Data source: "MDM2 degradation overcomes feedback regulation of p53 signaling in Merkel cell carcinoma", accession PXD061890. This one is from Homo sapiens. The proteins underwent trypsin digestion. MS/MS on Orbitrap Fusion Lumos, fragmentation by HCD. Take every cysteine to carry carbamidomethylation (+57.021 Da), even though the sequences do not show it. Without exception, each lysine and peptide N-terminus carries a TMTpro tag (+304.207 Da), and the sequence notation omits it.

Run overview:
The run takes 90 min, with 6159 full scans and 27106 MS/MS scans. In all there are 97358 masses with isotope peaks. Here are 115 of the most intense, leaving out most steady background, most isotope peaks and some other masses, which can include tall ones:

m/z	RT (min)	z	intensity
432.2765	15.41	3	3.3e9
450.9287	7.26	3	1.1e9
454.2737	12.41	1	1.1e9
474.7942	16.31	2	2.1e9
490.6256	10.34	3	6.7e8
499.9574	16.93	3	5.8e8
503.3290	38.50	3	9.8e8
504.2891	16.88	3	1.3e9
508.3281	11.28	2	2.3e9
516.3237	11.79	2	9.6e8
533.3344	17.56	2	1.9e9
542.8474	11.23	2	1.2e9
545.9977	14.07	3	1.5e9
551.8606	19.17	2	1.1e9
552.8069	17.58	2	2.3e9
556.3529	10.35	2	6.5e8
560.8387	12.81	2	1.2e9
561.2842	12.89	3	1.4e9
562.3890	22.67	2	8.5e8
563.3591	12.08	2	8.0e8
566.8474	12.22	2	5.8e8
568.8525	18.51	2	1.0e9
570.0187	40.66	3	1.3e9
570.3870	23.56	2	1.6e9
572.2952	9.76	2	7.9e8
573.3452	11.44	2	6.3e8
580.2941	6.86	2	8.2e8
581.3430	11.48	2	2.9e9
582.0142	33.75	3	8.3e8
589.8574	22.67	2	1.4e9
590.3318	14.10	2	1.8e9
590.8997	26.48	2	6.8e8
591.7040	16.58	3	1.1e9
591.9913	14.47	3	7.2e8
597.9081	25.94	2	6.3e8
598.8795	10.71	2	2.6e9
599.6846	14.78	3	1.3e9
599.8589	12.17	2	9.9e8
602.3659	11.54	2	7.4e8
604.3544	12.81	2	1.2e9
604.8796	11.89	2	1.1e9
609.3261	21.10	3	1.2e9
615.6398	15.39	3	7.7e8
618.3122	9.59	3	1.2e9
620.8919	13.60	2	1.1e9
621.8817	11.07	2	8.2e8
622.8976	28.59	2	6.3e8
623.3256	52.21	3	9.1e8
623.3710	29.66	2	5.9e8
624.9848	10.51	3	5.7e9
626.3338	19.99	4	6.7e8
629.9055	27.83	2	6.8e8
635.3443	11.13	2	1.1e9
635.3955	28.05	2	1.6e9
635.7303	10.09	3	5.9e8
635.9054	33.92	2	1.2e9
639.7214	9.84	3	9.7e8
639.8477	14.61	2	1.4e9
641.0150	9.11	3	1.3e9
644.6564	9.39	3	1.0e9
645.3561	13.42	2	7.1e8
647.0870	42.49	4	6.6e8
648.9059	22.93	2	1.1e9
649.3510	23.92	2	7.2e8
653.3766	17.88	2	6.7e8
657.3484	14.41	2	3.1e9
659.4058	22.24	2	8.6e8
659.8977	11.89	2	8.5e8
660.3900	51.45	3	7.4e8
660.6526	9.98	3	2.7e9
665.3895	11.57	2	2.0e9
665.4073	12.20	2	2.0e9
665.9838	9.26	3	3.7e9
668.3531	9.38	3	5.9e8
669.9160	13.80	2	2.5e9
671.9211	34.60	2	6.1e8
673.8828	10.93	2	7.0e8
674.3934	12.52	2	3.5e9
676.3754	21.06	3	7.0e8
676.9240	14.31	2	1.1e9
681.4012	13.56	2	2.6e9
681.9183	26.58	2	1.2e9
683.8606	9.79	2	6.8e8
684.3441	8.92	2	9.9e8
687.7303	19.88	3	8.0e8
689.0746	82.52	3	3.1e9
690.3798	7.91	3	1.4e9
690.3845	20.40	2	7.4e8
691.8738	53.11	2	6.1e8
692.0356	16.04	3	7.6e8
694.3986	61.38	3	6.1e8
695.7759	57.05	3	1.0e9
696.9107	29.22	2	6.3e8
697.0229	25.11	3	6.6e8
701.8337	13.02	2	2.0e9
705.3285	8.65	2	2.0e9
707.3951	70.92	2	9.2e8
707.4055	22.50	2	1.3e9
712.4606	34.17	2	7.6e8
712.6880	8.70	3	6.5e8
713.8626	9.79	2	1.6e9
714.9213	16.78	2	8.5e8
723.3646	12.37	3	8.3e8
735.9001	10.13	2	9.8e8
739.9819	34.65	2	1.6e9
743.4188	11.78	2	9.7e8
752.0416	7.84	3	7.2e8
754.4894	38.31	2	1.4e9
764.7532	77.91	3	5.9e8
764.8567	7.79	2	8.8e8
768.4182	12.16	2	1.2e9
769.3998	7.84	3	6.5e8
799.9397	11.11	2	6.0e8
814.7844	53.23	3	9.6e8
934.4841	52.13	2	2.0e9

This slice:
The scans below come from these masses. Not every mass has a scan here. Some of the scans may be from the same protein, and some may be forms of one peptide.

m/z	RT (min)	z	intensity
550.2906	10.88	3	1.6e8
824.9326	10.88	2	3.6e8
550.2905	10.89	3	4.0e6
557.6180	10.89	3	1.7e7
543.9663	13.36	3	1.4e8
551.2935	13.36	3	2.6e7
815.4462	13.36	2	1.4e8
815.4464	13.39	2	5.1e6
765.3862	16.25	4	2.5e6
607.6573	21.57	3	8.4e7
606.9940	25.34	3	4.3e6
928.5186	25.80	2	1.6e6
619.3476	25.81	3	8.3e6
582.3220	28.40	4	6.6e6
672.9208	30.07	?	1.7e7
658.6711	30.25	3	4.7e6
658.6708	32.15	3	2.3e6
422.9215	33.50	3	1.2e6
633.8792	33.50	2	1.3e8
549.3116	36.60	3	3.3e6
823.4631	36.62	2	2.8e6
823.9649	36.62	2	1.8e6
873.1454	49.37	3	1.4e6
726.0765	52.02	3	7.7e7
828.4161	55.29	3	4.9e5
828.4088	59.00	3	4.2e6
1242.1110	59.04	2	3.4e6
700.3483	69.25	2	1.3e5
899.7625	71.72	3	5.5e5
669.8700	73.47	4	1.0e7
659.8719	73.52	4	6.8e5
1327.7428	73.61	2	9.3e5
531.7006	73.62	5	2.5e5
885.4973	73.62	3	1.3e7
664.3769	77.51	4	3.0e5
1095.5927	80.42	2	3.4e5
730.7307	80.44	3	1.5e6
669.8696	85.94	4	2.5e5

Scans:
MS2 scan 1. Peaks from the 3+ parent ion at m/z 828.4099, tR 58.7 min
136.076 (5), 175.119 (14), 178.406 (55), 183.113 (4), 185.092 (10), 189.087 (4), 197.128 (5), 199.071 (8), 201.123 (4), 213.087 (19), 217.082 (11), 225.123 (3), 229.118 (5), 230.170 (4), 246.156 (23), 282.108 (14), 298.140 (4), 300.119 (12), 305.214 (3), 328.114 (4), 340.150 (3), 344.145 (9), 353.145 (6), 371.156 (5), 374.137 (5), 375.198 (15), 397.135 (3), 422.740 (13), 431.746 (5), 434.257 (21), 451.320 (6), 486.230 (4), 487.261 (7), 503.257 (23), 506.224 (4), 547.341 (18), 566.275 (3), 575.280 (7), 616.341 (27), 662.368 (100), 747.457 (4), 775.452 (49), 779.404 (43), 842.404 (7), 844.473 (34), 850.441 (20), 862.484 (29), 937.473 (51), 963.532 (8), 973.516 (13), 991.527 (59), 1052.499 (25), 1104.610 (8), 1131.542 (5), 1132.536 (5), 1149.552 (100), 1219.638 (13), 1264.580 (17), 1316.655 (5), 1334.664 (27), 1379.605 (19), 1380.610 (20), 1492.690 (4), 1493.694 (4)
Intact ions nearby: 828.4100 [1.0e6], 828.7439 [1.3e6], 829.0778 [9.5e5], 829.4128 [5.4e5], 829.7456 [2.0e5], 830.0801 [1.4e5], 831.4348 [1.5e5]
Match: ELDLSELDDPDSAYLQEAR (confidence 0.99)
From: Death domain-associated protein 6 (DAXX, Q9UER7)
Explained peaks:
136.076  immonium Y
175.119  y1
183.113  internal-LS-H2O
185.092  internal-DP-CO
189.087  internal-SE-CO
199.071  internal-SE-H2O
201.123  internal-LS
213.087  internal-DP
217.082  internal-SE
229.118  internal-LD
246.156  y2
282.108  internal-PDS-H2O
300.119  internal-PDS
305.214  tag ion
328.114  internal-DDP
344.145  internal-LDD
371.156  internal-PDSA
375.198  y3
434.257  b1
486.230  y4-NH3
503.257  y4
547.341  b2
566.275  y10-H2O++
575.280  y10++
616.341  y5
662.368  b3
747.457  a4
775.452  b4
779.404  y6
844.473  b5-H2O
850.441  y7
862.484  b5
937.473  y8
963.532  a6
973.516  b6-H2O
991.527  b6
1052.499  y9
1104.610  b7
1131.542  y10-H2O
1132.536  y10-NH3
1149.552  y10
1219.638  b8
1264.580  y11
1316.655  b9-H2O
1334.664  b9
1379.605  y12
1380.610  y12 isotope
1492.690  y13
1493.694  y13 isotope

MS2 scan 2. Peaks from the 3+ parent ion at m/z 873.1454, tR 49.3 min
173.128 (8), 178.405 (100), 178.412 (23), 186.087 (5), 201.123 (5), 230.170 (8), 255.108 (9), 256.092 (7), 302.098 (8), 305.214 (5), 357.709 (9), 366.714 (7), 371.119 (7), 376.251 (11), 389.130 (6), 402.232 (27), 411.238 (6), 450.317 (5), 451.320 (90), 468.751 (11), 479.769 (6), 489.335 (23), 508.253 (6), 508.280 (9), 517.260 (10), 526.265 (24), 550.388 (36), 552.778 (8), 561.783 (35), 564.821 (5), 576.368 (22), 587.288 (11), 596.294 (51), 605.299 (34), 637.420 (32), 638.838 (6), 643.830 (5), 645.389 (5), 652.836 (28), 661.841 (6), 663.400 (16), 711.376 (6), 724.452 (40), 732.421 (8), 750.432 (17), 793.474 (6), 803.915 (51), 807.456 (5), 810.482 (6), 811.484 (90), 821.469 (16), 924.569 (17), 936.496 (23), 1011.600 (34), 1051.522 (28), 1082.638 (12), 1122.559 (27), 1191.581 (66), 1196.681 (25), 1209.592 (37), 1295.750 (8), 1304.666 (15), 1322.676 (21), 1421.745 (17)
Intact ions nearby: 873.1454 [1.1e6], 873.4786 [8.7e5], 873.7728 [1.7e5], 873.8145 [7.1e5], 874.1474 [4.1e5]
Match: ALSSSADDASLVNASISSSVK (confidence 0.99)
From: Anillin (ANLN, Q9NQW6)
Explained peaks:
173.128  internal-LS-CO
186.087  internal-NA
201.123  internal-LS
302.098  internal-ADD
305.214  tag ion
376.251  b1
389.130  internal-SADD
451.320  y1
489.335  b2
550.388  y2
576.368  b3
637.420  y3
645.389  b4-H2O
663.400  b4
724.452  y4
732.421  b5-H2O
750.432  b5
793.474  y5-H2O
811.484  y5
821.469  b6
924.569  y6
936.496  b7
1011.600  y7
1051.522  b8
1082.638  y8
1122.559  b9
1191.581  b10-H2O
1196.681  y9
1209.592  b10
1295.750  y10
1304.666  b11-H2O
1322.676  b11
1421.745  b12

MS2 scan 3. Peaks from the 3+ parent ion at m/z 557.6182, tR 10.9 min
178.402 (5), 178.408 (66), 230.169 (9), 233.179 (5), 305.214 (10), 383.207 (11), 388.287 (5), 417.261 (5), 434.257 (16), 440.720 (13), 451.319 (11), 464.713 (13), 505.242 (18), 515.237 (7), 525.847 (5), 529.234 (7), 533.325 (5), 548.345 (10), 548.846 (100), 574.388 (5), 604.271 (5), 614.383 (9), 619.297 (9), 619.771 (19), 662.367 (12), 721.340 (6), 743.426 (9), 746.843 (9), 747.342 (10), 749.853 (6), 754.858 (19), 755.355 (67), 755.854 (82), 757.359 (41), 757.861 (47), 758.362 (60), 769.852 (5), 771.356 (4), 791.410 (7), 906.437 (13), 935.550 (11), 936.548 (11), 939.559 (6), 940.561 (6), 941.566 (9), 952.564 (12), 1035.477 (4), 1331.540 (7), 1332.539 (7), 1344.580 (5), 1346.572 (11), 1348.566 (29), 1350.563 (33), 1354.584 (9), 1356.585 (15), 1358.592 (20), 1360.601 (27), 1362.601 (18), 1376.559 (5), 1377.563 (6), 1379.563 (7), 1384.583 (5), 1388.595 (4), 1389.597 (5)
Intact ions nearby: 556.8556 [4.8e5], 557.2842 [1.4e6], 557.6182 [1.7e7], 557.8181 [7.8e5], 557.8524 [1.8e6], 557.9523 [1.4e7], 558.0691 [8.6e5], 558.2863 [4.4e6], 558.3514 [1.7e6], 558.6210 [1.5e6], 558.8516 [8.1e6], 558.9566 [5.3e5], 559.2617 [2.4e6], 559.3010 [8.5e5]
Match: EVEEDEYK with a sodium ion in place of a proton (+21.982 Da); the site is not settled (confidence 0.40)
From: Endoplasmin (HSP90B1, P14625), if the peptide is right
Explained peaks:
305.214  tag ion
383.207  y3++
434.257  b1
440.720  y4++
451.319  y1
505.242  y5++
533.325  b2
614.383  y2
619.297  y7++
662.367  b3
791.410  b4
906.437  b5

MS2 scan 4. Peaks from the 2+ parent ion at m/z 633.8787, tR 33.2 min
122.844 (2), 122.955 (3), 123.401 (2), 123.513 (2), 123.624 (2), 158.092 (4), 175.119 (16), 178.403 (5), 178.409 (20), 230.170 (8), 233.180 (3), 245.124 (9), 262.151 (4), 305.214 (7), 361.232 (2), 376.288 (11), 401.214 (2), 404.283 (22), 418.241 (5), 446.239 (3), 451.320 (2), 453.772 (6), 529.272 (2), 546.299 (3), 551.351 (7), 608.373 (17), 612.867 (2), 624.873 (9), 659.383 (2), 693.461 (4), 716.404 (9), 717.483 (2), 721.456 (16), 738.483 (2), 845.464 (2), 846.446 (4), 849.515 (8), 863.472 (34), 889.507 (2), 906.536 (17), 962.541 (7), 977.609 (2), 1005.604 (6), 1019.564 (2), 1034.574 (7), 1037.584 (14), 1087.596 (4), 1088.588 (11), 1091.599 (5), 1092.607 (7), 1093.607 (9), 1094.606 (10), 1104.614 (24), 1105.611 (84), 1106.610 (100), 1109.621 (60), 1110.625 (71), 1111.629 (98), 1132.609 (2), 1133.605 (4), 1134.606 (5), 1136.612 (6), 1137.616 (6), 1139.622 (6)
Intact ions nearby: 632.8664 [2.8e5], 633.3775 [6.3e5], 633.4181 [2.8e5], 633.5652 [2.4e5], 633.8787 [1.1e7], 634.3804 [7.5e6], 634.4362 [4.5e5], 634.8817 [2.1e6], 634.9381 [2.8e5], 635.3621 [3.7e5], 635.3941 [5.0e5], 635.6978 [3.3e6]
Match: VFGLQGVSR (confidence 0.99)
From: Dihydropyrimidinase-related protein 1 (CRMP1, Q14194)
Explained peaks:
158.092  y1-NH3
175.119  y1
245.124  y2-NH3
262.151  y2
305.214  tag ion
376.288  a1
401.214  y4-NH3
404.283  b1
418.241  y4
446.239  internal-FGLQ
529.272  y5-NH3
546.299  y5
551.351  b2
608.373  b3
624.873  precursor-H2O++
659.383  y6
693.461  a4
716.404  y7
721.456  b4
845.464  y8-H2O
846.446  y8-NH3
849.515  b5
863.472  y8
889.507  b6-NH3
906.536  b6
977.609  a7
1005.604  b7

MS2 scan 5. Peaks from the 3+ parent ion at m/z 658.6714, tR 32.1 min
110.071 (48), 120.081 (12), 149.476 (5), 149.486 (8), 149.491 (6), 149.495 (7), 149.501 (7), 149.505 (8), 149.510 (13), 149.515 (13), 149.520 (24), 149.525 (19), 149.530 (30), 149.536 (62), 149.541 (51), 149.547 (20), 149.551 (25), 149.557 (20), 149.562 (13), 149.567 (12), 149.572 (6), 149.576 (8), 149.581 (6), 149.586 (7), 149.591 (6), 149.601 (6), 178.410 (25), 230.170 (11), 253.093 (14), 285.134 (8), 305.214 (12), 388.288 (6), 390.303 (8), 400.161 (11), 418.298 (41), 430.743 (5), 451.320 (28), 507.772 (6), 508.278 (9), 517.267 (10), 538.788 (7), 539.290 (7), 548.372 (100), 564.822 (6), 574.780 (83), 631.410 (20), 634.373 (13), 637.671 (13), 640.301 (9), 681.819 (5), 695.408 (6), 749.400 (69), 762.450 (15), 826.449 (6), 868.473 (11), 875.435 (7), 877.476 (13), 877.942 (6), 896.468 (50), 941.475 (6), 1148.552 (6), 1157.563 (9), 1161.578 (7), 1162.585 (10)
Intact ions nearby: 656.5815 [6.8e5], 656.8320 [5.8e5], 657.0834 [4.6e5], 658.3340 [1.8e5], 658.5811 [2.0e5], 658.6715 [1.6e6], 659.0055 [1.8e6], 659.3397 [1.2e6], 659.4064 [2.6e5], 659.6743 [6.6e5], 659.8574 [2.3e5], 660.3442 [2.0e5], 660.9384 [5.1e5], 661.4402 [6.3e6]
Match: ITDDFHDMM[Oxidation]PK (confidence 0.98)
From: Endoplasmin (HSP90B1, P14625)
Explained peaks:
110.071  immonium H
120.081  immonium F
253.093  internal-HD
285.134  internal-FH
305.214  tag ion
390.303  a1
400.161  internal-DFH
418.298  b1
451.320  y1
517.267  b6++
548.372  y2
574.780  b7++
631.410  y3-CH4SO
634.373  b3
640.301  b8++
695.408  y3
749.400  b4
762.450  y4-CH4SO
826.449  y4
868.473  a5
877.476  y5-CH4SO
896.468  b5
941.475  y5
1148.552  b7

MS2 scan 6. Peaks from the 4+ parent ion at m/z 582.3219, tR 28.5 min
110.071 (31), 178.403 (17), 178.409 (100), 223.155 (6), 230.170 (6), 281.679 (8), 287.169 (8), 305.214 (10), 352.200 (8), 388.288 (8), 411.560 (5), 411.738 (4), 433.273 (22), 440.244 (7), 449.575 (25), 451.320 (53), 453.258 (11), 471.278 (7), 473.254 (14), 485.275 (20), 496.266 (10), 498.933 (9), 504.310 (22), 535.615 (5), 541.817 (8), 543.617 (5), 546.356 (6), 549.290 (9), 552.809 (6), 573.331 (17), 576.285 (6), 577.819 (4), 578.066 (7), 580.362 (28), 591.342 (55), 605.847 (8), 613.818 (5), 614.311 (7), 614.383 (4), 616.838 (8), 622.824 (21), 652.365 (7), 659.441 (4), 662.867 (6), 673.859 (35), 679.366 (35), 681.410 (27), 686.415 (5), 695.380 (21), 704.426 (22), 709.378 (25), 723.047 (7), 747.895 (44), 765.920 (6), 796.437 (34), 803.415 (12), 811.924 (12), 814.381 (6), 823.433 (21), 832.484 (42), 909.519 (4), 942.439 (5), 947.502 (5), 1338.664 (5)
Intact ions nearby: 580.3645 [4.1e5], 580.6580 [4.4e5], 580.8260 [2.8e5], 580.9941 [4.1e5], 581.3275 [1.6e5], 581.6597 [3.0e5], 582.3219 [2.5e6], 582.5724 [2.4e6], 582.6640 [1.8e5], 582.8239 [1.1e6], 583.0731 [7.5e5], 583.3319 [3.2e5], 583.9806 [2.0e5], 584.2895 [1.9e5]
Match: unidentified

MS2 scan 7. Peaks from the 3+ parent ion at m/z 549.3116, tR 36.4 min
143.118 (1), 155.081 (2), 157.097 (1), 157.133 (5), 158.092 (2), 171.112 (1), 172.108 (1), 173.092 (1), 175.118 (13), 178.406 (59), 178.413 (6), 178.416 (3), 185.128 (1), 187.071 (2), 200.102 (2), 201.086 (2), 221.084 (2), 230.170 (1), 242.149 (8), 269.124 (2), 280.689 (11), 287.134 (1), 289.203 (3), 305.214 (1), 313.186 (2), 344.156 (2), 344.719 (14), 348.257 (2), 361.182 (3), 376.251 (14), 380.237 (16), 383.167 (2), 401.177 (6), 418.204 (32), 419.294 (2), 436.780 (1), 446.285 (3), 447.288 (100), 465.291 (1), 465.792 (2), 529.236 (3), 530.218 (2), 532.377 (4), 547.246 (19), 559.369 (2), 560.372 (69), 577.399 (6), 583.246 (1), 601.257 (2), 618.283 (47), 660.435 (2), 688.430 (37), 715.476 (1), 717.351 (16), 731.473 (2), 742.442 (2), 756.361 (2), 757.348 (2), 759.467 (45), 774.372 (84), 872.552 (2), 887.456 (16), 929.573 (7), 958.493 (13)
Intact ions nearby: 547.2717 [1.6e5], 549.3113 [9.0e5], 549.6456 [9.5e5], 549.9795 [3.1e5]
Match: AALQALGVAEGGER (confidence 0.99)
From: Phosphatidylinositol 3-kinase regulatory subunit beta (PIK3R2, O00459)
Explained peaks:
143.118  internal-LG-CO
157.097  internal-GV
157.133  internal-AL-CO
158.092  y1-NH3
171.112  internal-LG
172.108  internal-QA-CO
173.092  internal-AE-CO
175.118  y1
185.128  internal-AL
187.071  internal-EG
200.102  internal-QA
201.086  internal-AE
242.149  internal-LQ
287.134  y2-NH3
305.214  tag ion
313.186  internal-ALQ
344.156  y3-NH3
348.257  a1
361.182  y3
376.251  b1
401.177  y4-NH3
418.204  y4
419.294  a2
447.288  b2
529.236  y5-H2O
530.218  y5-NH3
532.377  a3
547.246  y5
560.372  b3
601.257  y6-NH3
618.283  y6
660.435  a4
688.430  b4
717.351  y7
731.473  a5
742.442  b5-NH3
756.361  y8-H2O
757.348  y8-NH3
759.467  b5
774.372  y8
872.552  b6
887.456  y9
929.573  b7
958.493  y10

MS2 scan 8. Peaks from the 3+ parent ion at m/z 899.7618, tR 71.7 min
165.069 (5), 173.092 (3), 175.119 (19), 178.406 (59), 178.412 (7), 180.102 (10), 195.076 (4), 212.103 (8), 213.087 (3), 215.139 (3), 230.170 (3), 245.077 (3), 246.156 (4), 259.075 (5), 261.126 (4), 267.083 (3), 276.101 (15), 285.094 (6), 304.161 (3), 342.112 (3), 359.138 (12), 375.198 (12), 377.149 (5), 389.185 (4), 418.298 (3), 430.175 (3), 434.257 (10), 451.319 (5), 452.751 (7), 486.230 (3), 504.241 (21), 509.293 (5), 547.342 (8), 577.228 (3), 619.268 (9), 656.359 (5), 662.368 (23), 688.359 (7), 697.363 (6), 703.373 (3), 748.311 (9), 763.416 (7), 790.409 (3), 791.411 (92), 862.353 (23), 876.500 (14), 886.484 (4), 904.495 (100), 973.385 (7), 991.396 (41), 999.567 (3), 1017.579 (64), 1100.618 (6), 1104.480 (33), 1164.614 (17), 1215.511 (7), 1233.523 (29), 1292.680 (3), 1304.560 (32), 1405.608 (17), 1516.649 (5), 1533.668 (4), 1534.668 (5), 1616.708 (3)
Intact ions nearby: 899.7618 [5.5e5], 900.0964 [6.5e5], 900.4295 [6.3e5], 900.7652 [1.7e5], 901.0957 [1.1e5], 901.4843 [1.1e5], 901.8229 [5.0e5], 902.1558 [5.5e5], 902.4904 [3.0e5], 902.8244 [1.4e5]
Match: ELDEIIM[Oxidation]QTAEIENEDEAER (confidence 0.99)
From: Progesterone-induced-blocking factor 1 (PIBF1, Q8WXW3)
Explained peaks:
173.092  internal-TA
175.119  y1
245.077  internal-DE
261.126  internal-IM[Oxidation]
276.101  internal-M[Oxidation]Q
304.161  y2
359.138  internal-M[Oxidation]QT-H2O
375.198  y3
377.149  internal-M[Oxidation]QT
389.185  internal-IM[Oxidation]Q
434.257  b1
486.230  y4-H2O
504.241  y4
547.342  b2
619.268  y5
662.368  b3
748.311  y6
763.416  a4
791.411  b4
862.353  y7
876.500  a5
886.484  b5-H2O
904.495  b5
973.385  y8-H2O
991.396  y8
999.567  b6-H2O
1017.579  b6
1100.618  b7-CH4SO
1104.480  y9
1164.614  b7
1215.511  y10-H2O
1233.523  y10
1292.680  b8
1304.560  y11
1405.608  y12
1516.649  y13-NH3
1533.668  y13
1534.668  y13 isotope
1616.708  y14-CH4SO

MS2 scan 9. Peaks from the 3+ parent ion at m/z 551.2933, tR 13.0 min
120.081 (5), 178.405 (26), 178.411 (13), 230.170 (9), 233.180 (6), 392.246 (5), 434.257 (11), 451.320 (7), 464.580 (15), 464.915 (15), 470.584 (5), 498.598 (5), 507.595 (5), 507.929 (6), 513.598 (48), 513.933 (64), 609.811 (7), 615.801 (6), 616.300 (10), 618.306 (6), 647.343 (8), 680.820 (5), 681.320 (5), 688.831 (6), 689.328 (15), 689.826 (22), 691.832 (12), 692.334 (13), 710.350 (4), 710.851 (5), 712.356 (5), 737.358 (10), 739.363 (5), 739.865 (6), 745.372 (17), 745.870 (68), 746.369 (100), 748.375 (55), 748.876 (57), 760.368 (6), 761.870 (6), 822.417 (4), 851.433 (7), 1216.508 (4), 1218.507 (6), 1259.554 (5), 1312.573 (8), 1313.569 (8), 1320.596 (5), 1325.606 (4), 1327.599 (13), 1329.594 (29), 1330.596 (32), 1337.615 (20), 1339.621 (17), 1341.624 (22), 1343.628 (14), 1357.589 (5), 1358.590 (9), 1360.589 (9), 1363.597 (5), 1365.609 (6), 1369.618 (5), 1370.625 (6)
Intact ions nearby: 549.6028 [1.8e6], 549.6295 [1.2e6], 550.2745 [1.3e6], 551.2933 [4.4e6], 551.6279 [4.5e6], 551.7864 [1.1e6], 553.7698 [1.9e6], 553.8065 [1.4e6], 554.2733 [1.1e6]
Match: unidentified

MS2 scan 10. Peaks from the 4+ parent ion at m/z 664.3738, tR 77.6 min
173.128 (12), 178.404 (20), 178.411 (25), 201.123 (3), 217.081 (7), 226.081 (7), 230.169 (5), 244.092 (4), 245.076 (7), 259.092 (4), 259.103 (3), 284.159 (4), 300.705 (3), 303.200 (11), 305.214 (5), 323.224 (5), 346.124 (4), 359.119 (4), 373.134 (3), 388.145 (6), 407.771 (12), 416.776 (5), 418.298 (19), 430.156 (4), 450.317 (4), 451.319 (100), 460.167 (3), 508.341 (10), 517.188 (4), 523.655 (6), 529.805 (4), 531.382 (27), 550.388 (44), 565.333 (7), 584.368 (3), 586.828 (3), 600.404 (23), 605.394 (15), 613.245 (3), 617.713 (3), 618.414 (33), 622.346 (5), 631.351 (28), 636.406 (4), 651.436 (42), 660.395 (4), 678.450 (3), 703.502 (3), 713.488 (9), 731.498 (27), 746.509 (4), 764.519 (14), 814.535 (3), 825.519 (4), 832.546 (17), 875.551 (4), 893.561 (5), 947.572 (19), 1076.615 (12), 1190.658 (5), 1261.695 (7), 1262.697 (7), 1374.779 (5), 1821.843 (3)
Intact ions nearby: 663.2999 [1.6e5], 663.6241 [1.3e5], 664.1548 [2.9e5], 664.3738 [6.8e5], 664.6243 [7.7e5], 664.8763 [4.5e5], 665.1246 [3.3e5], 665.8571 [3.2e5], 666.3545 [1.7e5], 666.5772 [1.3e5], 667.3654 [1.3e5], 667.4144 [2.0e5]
Match: LISLTDENALSGNEELTVK (confidence 0.99)
From: Endoplasmin (HSP90B1, P14625)
Explained peaks:
173.128  internal-IS-CO
201.123  internal-IS
217.081  internal-TD
226.081  internal-EN-H2O
244.092  internal-EN
245.076  internal-DE
259.092  internal-EE
259.103  internal-SGN
305.214  tag ion
346.124  internal-TDE
359.119  internal-DEN
373.134  internal-NEE
388.145  internal-SGNE
418.298  b1
430.156  internal-DENA
451.319  y1
460.167  internal-TDEN
531.382  b2
550.388  y2
600.404  b3-H2O
618.414  b3
651.436  y3
703.502  a4
713.488  b4-H2O
731.498  b4
746.509  y4-H2O
764.519  y4
814.535  b5-H2O
832.546  b5
875.551  y5-H2O
893.561  y5
947.572  b6
1076.615  b7
1190.658  b8
1261.695  b9
1262.697  y9-H2O
1374.779  b10

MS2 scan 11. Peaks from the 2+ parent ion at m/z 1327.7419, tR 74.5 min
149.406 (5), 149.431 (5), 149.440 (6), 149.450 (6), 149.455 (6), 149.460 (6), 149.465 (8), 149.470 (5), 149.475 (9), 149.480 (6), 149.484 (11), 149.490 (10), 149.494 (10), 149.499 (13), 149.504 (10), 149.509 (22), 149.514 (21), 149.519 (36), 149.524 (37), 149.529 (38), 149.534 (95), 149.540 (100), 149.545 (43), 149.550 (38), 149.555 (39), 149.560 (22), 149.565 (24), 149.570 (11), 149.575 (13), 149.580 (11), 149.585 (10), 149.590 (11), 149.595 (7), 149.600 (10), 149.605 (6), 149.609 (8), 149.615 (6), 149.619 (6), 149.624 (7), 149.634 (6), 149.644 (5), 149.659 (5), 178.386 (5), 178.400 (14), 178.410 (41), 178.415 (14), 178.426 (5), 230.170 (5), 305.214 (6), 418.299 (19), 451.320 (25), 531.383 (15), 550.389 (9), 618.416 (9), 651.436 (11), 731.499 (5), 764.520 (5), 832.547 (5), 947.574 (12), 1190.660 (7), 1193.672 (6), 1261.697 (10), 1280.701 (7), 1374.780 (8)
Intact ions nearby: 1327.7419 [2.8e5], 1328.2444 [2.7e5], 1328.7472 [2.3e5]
The same neutral mass as scan 10, at another charge, but 3 min earlier. Recurring here: that scan's b6, b8, b9, b10, y1, y2, y3 and y4.
Match: LISLTDENALSGNEELTVK (confidence 0.99)
From: Endoplasmin (HSP90B1, P14625)
Explained peaks:
305.214  tag ion
418.299  b1
451.320  y1
531.383  b2
550.389  y2
618.416  b3
651.436  y3
731.499  b4
764.520  y4
832.547  b5
947.574  b6
1190.660  b8
1193.672  y8
1261.697  b9
1280.701  y9
1374.780  b10

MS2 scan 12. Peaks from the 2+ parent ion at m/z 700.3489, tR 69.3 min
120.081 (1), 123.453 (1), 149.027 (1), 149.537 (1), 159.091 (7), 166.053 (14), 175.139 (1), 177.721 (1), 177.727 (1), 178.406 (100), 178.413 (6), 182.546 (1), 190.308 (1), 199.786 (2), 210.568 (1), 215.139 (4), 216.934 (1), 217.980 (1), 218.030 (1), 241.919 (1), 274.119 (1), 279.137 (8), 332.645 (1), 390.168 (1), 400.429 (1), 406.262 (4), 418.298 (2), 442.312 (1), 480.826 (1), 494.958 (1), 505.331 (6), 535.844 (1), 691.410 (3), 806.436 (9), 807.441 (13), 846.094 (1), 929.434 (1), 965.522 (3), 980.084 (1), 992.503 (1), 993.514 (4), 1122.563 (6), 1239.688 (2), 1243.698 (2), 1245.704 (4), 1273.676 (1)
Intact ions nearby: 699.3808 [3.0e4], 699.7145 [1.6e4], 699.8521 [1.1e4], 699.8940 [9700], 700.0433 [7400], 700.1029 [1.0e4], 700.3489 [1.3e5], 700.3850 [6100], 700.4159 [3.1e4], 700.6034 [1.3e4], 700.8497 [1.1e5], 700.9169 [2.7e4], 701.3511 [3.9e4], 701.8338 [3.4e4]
Match: TVWDWELM[Oxidation] (confidence 0.99)
From: Endoplasmin (HSP90B1, P14625)
Explained peaks:
159.091  immonium W
166.053  y1
215.139  y2-CH4SO
279.137  y2
390.168  y3-H2O
406.262  b1
505.331  b2
691.410  b3
806.436  b4

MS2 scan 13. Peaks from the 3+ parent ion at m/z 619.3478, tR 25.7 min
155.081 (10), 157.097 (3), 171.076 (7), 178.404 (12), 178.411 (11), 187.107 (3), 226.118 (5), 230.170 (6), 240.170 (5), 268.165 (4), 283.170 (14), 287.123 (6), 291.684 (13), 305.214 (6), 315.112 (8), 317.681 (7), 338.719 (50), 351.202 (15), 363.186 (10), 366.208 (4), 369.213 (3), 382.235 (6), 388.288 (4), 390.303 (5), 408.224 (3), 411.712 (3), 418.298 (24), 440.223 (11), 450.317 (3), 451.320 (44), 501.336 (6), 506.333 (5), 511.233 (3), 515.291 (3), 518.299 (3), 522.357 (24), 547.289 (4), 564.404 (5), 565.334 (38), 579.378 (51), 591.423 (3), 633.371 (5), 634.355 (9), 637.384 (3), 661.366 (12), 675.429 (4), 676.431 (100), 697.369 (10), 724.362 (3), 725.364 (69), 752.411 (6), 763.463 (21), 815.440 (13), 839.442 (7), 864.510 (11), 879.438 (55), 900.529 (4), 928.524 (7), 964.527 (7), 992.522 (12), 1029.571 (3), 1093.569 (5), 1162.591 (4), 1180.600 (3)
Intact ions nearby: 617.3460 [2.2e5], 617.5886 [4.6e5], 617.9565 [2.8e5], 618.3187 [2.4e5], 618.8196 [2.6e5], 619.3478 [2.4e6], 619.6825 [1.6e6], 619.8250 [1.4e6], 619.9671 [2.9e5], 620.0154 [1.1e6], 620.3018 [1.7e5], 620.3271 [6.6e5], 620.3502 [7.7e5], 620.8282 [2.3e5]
Match: IM[Oxidation]CPGLTSPGAK (confidence 0.99)
From: Malignant T-cell-amplified sequence 1 (MCTS1, Q9ULC4) (or a close relative)
Explained peaks:
155.081  internal-PG
226.118  internal-PGA
268.165  internal-PGL
305.214  tag ion
315.112  internal-CPG
338.719  y4++
369.213  internal-PGLT
382.235  y5++
390.303  a1
418.298  b1
451.320  y1
501.336  b2-CH4SO
522.357  y2
565.334  b2
579.378  y3
661.366  b3-CH4SO
676.431  y4
697.369  a3
725.364  b3
763.463  y5
815.440  b5-CH4SO
864.510  y6
879.438  b5
928.524  b6-CH4SO
964.527  a6
992.522  b6
1029.571  b7-CH4SO
1093.569  b7
1162.591  b8-H2O
1180.600  b8

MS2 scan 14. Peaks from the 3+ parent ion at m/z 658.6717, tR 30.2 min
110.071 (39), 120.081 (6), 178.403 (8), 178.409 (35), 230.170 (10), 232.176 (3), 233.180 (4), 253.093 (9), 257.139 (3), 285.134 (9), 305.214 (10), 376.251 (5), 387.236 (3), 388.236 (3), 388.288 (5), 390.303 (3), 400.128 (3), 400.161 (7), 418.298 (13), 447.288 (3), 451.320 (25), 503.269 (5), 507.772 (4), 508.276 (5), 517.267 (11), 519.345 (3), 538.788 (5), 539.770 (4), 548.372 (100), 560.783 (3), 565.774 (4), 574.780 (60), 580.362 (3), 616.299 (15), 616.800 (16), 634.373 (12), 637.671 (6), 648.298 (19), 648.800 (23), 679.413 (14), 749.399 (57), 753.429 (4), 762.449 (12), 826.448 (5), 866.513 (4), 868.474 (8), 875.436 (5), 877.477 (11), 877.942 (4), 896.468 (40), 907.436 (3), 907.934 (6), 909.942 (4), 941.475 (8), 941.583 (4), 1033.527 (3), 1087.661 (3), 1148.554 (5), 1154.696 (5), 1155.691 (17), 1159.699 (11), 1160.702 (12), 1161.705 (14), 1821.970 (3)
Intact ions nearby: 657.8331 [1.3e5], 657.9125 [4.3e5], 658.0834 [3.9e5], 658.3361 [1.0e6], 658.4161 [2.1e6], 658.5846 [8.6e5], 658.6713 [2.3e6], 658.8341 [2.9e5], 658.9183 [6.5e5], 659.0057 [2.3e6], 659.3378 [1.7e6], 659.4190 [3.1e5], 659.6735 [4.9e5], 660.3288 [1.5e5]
The same precursor as scan 5, but 2 min earlier. A modification may sit on another residue here, which would move the fragments between the two sites. The peaks in common include that scan's b5, b6++, b7, b7++, y1, y2, y4 and y5.
Match: ITDDFHDM[Oxidation]MPK (confidence 0.99)
From: Endoplasmin (HSP90B1, P14625)
Explained peaks:
110.071  immonium H
120.081  immonium F
253.093  internal-HD
257.139  internal-FH-CO
285.134  internal-FH
305.214  tag ion
390.303  a1
400.128  internal-HDM[Oxidation]
400.161  internal-DFH
418.298  b1
451.320  y1
507.772  y6-CH4SO++
517.267  b6++
519.345  b2
539.770  y6++
548.372  y2
565.774  b7-H2O++
574.780  b7++
634.373  b3
648.298  b8++
648.800  b8++ isotope
679.413  y3
749.399  b4
762.449  y4-CH4SO
826.448  y4
868.474  a5
877.477  y5-CH4SO
896.468  b5
941.475  y5
1033.527  b6
1148.554  b7

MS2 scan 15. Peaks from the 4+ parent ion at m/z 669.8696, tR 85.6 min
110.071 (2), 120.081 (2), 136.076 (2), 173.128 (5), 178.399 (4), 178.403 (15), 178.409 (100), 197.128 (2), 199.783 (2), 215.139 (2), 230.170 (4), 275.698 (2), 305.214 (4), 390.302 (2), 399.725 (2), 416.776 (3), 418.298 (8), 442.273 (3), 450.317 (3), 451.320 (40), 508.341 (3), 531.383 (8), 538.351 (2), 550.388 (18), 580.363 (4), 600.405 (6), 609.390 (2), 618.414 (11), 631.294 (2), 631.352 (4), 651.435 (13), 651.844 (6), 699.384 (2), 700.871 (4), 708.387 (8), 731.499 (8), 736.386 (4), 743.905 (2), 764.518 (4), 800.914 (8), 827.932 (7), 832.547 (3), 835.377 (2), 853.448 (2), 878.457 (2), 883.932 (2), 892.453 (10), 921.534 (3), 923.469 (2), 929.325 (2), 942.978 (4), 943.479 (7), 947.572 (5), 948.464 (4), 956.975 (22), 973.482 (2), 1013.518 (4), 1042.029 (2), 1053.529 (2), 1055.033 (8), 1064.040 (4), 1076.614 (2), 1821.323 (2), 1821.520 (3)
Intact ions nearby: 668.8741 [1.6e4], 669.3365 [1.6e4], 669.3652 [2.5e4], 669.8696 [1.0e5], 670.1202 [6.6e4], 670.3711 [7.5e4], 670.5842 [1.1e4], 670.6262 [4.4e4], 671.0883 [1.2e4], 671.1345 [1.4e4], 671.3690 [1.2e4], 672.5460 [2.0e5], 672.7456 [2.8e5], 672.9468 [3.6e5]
Relative to scan 11, the neutral mass is about 21.98 Da heavier. Shared peaks include scan 11's b3, b4, b5, b6, y1, y2, y3 and y4.
Match: LISLTDENALSGNEELTVK and a sodium ion in place of a proton (+21.982 Da), position not fixed by the fragments (confidence 0.90)
From: Endoplasmin (HSP90B1, P14625)
Explained peaks:
275.698  y2++
305.214  tag ion
390.302  a1
418.298  b1
451.320  y1
531.383  b2
550.388  y2
600.405  b3-H2O
618.414  b3
651.435  y3
651.844  y9++
699.384  y10-H2O++
708.387  y10++
731.499  b4
743.905  y11++
764.518  y4
832.547  b5
947.572  b6
973.482  y15++
1076.614  b7

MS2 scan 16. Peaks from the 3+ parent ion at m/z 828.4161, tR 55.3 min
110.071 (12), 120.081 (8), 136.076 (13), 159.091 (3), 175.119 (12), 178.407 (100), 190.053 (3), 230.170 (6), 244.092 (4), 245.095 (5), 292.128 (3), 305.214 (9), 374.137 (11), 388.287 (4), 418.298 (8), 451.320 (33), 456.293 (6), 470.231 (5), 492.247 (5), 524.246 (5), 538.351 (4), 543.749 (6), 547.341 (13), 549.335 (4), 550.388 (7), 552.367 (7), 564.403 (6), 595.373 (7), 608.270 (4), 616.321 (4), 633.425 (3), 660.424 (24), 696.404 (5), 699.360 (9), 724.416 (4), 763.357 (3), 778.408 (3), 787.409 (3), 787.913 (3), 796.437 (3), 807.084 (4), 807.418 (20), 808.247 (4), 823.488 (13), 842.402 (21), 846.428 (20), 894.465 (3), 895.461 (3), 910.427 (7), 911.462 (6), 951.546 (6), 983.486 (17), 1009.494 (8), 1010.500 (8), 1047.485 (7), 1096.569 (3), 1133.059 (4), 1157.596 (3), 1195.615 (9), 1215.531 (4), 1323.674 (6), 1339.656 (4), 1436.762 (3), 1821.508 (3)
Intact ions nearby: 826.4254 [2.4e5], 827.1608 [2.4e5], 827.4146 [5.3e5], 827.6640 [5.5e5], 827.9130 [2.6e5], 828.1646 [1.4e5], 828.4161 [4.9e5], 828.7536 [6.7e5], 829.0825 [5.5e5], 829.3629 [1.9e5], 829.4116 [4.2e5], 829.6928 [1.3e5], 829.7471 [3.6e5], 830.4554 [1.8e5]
Match: LEIYQEDQIHFM[Oxidation]CPLAR (confidence 0.99)
From: Testis-expressed protein 264 (TEX264, Q9Y6I9)
Explained peaks:
110.071  immonium H
120.081  immonium F
136.076  immonium Y
175.119  y1
305.214  tag ion
418.298  b1
456.293  y4
492.247  y8-CH4SO++
524.246  y8++
547.341  b2
616.321  y5
660.424  b3
699.360  y6-CH4SO
763.357  y6
778.408  b10-H2O++
787.409  b10++
787.913  b10++ isotope
807.084  precursor-CH4SO+++
823.488  b4
846.428  y7-CH4SO
910.427  y7
951.546  b5
983.486  y8-CH4SO
1047.485  y8
1096.569  y9-CH4SO
1195.615  b7
1323.674  b8
1339.656  y11-CH4SO
1436.762  b9

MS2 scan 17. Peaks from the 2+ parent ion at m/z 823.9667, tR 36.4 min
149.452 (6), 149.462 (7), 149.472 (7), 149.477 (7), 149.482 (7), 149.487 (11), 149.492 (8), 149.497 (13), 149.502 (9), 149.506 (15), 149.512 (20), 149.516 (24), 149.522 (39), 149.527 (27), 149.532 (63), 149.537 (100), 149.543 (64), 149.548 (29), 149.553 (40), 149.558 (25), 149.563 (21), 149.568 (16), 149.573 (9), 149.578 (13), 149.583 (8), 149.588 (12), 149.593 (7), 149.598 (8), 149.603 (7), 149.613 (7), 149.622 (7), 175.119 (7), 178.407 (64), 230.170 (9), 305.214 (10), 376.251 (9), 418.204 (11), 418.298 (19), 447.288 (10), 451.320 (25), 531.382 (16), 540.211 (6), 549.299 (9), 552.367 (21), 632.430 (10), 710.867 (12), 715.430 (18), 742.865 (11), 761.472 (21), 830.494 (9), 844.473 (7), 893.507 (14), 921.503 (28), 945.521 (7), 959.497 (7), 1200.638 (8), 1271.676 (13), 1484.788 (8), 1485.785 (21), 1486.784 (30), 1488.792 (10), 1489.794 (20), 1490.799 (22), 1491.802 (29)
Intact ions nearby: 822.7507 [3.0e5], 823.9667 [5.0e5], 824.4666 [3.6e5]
Match: AALQALGVAEGGER isolated at M+1 (confidence 0.35)
From: Phosphatidylinositol 3-kinase regulatory subunit beta (PIK3R2, O00459), if the peptide is right
Explained peaks:
175.119  y1
305.214  tag ion
376.251  b1
418.204  y4
447.288  b2

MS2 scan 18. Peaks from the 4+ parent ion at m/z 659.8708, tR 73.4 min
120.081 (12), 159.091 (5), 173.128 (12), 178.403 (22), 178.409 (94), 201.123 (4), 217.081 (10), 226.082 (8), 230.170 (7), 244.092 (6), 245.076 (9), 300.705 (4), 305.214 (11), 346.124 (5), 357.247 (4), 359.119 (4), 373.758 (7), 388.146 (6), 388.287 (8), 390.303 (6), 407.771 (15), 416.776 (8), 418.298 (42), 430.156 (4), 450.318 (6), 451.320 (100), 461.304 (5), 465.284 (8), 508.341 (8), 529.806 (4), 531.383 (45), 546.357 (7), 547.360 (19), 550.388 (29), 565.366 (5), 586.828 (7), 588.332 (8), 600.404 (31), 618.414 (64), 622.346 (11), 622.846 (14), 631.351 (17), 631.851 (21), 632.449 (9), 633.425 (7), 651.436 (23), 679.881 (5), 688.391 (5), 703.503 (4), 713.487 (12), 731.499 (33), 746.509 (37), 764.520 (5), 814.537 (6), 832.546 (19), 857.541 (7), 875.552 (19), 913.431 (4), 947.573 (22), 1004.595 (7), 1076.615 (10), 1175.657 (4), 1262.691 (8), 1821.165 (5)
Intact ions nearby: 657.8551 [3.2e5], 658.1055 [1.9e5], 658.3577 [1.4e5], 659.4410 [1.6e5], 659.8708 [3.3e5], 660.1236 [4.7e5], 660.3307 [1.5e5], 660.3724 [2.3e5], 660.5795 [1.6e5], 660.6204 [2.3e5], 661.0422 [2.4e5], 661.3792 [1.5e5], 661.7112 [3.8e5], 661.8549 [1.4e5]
Match: not identified

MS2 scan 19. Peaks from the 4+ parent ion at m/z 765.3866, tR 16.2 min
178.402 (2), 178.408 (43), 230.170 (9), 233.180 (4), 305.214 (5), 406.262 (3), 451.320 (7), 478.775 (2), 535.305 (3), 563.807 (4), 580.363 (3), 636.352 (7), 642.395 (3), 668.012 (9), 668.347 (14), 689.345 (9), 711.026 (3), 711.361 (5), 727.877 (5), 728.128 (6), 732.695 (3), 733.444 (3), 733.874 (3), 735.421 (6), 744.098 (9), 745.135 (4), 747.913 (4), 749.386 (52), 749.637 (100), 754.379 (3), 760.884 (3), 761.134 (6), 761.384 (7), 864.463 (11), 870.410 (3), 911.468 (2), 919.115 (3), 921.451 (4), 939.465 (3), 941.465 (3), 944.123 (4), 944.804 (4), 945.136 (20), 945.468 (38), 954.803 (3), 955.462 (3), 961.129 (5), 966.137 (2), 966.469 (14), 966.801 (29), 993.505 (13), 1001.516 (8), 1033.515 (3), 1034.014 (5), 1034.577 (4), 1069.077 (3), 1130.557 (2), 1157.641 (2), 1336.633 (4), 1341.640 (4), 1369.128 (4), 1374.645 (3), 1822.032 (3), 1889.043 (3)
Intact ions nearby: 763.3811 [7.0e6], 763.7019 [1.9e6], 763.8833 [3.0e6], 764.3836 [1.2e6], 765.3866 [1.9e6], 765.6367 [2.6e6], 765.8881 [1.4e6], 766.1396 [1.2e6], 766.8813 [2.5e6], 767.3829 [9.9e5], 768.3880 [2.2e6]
Match: TETVEEPM[Oxidation]EEEEAAKEEK and a sodium ion in place of a proton (+21.982 Da), position not fixed by the fragments (confidence 0.40)
From: Endoplasmin (HSP90B1, P14625), if the peptide is right
Explained peaks:
305.214  tag ion
406.262  b1
451.320  y1
535.305  b2
580.363  y2
636.352  b3
642.395  y6++
689.345  y12+++
735.421  b4
749.386  precursor-CH4SO++++
749.637  precursor-CH4SO++++ isotope
760.884  precursor-H2O++++
761.134  precursor-NH3++++
761.384  precursor-NH3++++ isotope
864.463  b5
911.468  y10++
993.505  b6
1001.516  y12-CH4SO++
1033.515  y12++
1034.014  y12++ isotope

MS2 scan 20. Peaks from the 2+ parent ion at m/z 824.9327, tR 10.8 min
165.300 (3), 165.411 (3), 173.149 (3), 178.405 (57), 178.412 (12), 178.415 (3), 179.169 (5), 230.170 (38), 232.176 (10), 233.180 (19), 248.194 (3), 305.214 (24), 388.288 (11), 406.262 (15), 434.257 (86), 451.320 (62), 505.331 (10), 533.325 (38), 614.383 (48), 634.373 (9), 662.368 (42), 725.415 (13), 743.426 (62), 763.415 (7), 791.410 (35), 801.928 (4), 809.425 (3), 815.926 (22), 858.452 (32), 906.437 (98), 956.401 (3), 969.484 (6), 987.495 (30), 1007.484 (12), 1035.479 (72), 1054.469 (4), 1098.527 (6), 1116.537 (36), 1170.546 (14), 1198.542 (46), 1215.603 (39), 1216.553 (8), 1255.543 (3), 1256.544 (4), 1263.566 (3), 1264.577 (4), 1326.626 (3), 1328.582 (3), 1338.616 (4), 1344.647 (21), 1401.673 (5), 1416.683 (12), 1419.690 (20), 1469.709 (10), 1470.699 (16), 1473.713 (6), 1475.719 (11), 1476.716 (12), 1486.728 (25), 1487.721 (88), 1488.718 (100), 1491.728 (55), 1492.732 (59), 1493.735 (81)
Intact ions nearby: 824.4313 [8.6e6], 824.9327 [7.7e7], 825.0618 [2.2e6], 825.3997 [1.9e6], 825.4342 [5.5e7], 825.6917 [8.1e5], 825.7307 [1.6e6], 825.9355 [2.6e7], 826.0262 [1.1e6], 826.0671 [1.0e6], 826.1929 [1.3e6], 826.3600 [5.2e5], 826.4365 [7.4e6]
Match: EVEEDEYK (confidence 0.99)
From: Endoplasmin (HSP90B1, P14625)
Explained peaks:
305.214  tag ion
406.262  a1
434.257  b1
451.320  y1
505.331  a2
533.325  b2
614.383  y2
634.373  a3
662.368  b3
725.415  y3-H2O
743.426  y3
763.415  a4
791.410  b4
815.926  precursor-H2O++
858.452  y4
906.437  b5
969.484  y5-H2O
987.495  y5
1007.484  a6
1035.479  b6
1098.527  y6-H2O
1116.537  y6
1170.546  a7
1198.542  b7
1215.603  y7

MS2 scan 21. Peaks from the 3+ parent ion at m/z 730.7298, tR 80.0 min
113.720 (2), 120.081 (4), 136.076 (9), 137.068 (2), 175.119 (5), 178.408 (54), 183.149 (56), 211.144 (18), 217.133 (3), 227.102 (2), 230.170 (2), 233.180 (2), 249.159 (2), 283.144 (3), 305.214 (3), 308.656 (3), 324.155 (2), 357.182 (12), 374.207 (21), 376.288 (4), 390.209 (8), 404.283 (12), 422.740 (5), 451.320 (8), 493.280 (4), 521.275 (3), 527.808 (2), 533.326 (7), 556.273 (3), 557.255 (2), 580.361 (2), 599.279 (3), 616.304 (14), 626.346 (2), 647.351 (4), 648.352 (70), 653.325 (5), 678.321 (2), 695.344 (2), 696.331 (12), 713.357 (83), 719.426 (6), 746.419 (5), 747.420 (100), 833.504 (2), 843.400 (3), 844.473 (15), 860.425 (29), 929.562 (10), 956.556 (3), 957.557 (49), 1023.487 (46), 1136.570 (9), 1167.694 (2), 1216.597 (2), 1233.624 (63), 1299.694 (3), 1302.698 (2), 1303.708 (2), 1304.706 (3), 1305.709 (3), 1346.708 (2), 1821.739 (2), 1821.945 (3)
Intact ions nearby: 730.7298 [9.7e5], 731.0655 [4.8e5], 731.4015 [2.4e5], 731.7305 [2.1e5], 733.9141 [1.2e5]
Match: VEDVPIPIYFPPESQR (confidence 0.99)
From: Large ribosomal subunit protein bL28m (MRPL28, Q13084)
Explained peaks:
120.081  immonium F
136.076  immonium Y
175.119  y1
183.149  internal-PI-CO
211.144  internal-PI
227.102  internal-PE
305.214  tag ion
308.656  y5++
324.155  internal-PPE
357.182  y6++
374.207  internal-PIY
376.288  a1
390.209  y3
404.283  b1
521.275  internal-PIYF
533.326  b2
599.279  y5-NH3
616.304  y5
648.352  b3
695.344  y6-H2O
696.331  y6-NH3
713.357  y6
719.426  a4
747.420  b4
843.400  y7-NH3
844.473  b5
860.425  y7
929.562  a6
957.557  b6
1023.487  y8
1136.570  y9
1167.694  b8
1216.597  y10-NH3
1233.624  y10
1346.708  y11

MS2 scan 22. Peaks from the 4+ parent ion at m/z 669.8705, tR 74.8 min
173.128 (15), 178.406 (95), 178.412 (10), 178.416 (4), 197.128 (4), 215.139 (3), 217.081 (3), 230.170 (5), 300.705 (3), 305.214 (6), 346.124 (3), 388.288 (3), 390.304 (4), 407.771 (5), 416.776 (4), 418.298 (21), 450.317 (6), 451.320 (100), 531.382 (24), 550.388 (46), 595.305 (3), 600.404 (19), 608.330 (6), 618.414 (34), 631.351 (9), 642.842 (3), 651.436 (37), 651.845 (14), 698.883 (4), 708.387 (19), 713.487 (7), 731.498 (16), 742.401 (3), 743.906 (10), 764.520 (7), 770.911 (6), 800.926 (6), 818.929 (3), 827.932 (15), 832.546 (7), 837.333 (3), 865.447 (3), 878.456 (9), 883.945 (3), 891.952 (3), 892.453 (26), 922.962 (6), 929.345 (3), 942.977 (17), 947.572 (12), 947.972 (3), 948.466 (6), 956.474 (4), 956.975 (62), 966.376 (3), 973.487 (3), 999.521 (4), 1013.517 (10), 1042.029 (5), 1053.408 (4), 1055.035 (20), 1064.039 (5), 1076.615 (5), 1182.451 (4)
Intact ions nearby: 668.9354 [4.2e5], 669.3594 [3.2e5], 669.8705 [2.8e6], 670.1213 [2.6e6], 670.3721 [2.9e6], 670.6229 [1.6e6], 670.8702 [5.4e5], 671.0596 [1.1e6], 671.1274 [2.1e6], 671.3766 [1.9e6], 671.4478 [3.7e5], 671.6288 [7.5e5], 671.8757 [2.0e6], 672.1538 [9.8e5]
Same precursor as scan 15, but 11 min earlier. The peaks in common include scan 15's y1, y2, y3, y4, y9++, y10++, y11++ and y15++.
Match: LISLTDENALSGNEELTVK with a sodium ion in place of a proton (+21.982 Da) (unlocalised) (confidence 0.90)
From: Endoplasmin (HSP90B1, P14625)
Explained peaks:
197.128  internal-LT-H2O
215.139  internal-LT
217.081  internal-TD
305.214  tag ion
346.124  internal-TDE
390.304  a1
418.298  b1
451.320  y1
531.382  b2
550.388  y2
600.404  b3-H2O
608.330  y8++
618.414  b3
642.842  y9-H2O++
651.436  y3
651.845  y9++
708.387  y10++
713.487  b4-H2O
731.498  b4
743.906  y11++
764.520  y4
800.926  y12++
832.546  b5
865.447  y13++
922.962  y14++
947.572  b6
973.487  y15++
1076.615  b7

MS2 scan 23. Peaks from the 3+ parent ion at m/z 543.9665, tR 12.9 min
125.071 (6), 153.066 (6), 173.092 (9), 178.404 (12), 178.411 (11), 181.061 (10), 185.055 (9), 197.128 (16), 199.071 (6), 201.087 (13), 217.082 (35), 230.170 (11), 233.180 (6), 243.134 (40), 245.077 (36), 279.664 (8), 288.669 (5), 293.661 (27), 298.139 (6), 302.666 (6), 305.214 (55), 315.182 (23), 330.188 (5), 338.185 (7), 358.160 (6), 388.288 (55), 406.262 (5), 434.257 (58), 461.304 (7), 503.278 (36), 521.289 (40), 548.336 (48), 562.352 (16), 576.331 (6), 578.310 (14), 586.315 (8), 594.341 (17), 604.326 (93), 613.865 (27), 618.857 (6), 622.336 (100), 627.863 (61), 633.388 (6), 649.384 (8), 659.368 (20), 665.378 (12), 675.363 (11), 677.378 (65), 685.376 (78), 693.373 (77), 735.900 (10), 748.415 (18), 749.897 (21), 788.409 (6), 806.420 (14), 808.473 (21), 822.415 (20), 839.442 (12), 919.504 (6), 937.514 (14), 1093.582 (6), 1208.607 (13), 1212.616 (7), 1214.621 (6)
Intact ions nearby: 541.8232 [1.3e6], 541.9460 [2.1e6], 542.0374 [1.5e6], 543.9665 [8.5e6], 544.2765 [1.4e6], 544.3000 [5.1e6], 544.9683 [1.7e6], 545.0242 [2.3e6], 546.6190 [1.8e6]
Match: ESTAEKDEL (confidence 0.99)
From: Endoplasmin (HSP90B1, P14625) (or a close relative)
Explained peaks:
173.092  internal-TA
201.087  internal-AE
217.082  internal-DE-CO
243.134  y2-H2O
245.077  internal-DE
305.214  tag ion
358.160  y3-H2O
406.262  a1
434.257  b1
503.278  b2-H2O
521.289  b2
548.336  internal-KD
562.352  internal-EK
594.341  a3
604.326  b3-H2O
618.857  b6-H2O++
622.336  b3
627.863  b6++
633.388  internal-AEK
659.368  internal-EKD-H2O
665.378  a4
675.363  b4-H2O
677.378  internal-EKD
685.376  b7++
693.373  b4
748.415  internal-AEKD
749.897  b8++
806.420  internal-EKDE
808.473  y4
822.415  b5
919.504  y5-H2O
937.514  y5

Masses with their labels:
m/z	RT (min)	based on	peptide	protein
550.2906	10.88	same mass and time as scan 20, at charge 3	EVEEDEYK	HSP90B1
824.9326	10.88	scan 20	EVEEDEYK	HSP90B1
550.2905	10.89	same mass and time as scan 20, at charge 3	EVEEDEYK	HSP90B1
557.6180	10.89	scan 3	EVEEDEYK plus a sodium ion in place of a proton (+21.982 Da), site not determined (only a guess)	HSP90B1, if the peptide is right
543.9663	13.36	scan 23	ESTAEKDEL	HSP90B1 (or a close relative)
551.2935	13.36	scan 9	not assigned	-
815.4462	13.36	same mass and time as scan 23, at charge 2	ESTAEKDEL	HSP90B1 (or a close relative)
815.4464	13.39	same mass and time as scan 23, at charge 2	ESTAEKDEL	HSP90B1 (or a close relative)
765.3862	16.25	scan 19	TETVEEPM[Oxidation]EEEEAAKEEK, carrying a sodium ion in place of a proton (+21.982 Da) at an undetermined site (only a guess)	HSP90B1, if the peptide is right
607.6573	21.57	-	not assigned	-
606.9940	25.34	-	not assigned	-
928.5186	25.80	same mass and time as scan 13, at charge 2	IM[Oxidation]CPGLTSPGAK	MCTS1 (or a close relative)
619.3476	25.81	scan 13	IM[Oxidation]CPGLTSPGAK	MCTS1 (or a close relative)
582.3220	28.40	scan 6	not assigned	-
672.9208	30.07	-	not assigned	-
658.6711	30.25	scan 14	ITDDFHDM[Oxidation]MPK	HSP90B1
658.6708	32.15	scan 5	ITDDFHDMM[Oxidation]PK	HSP90B1
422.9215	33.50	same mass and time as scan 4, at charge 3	VFGLQGVSR	CRMP1
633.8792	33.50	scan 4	VFGLQGVSR	CRMP1
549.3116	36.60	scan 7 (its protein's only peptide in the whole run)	AALQALGVAEGGER	PIK3R2 (rests on one peptide)
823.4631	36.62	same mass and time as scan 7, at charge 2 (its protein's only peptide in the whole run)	AALQALGVAEGGER	PIK3R2 (rests on one peptide)
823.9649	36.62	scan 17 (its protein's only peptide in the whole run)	AALQALGVAEGGER isolated at M+1 (only a guess)	PIK3R2, if the peptide is right (rests on one peptide)
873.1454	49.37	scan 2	ALSSSADDASLVNASISSSVK	ANLN
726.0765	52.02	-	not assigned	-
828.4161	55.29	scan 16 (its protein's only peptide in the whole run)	LEIYQEDQIHFM[Oxidation]CPLAR	TEX264 (rests on one peptide)
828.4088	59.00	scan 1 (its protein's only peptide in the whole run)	ELDLSELDDPDSAYLQEAR	DAXX (rests on one peptide)
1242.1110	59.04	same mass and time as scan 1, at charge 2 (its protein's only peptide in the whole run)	ELDLSELDDPDSAYLQEAR	DAXX (rests on one peptide)
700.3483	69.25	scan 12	TVWDWELM[Oxidation]	HSP90B1
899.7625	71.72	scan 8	ELDEIIM[Oxidation]QTAEIENEDEAER	PIBF1
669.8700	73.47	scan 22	LISLTDENALSGNEELTVK and a sodium ion in place of a proton (+21.982 Da), position not fixed by the fragments	HSP90B1
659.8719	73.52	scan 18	not assigned	-
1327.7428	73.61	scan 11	LISLTDENALSGNEELTVK	HSP90B1
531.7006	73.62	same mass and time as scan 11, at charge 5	LISLTDENALSGNEELTVK	HSP90B1
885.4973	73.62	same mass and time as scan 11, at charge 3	LISLTDENALSGNEELTVK	HSP90B1
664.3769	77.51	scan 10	LISLTDENALSGNEELTVK	HSP90B1
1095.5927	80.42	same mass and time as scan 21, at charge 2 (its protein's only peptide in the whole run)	VEDVPIPIYFPPESQR	MRPL28 (rests on one peptide)
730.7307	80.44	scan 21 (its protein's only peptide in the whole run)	VEDVPIPIYFPPESQR	MRPL28 (rests on one peptide)
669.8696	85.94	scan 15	LISLTDENALSGNEELTVK with a sodium ion in place of a proton (+21.982 Da); the site is not settled	HSP90B1

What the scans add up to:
- Scans 5, 10, 11, 12, 14, 15, 20, 22 and 23: 5 peptides of Endoplasmin (HSP90B1, P14625). These scans cover residues 117-135, 329-336, 349-356, 418-428 and 795-803 of its 803 residues. 1 of the peptides could also come from a close relative. Scans 3 and 19 may belong here too.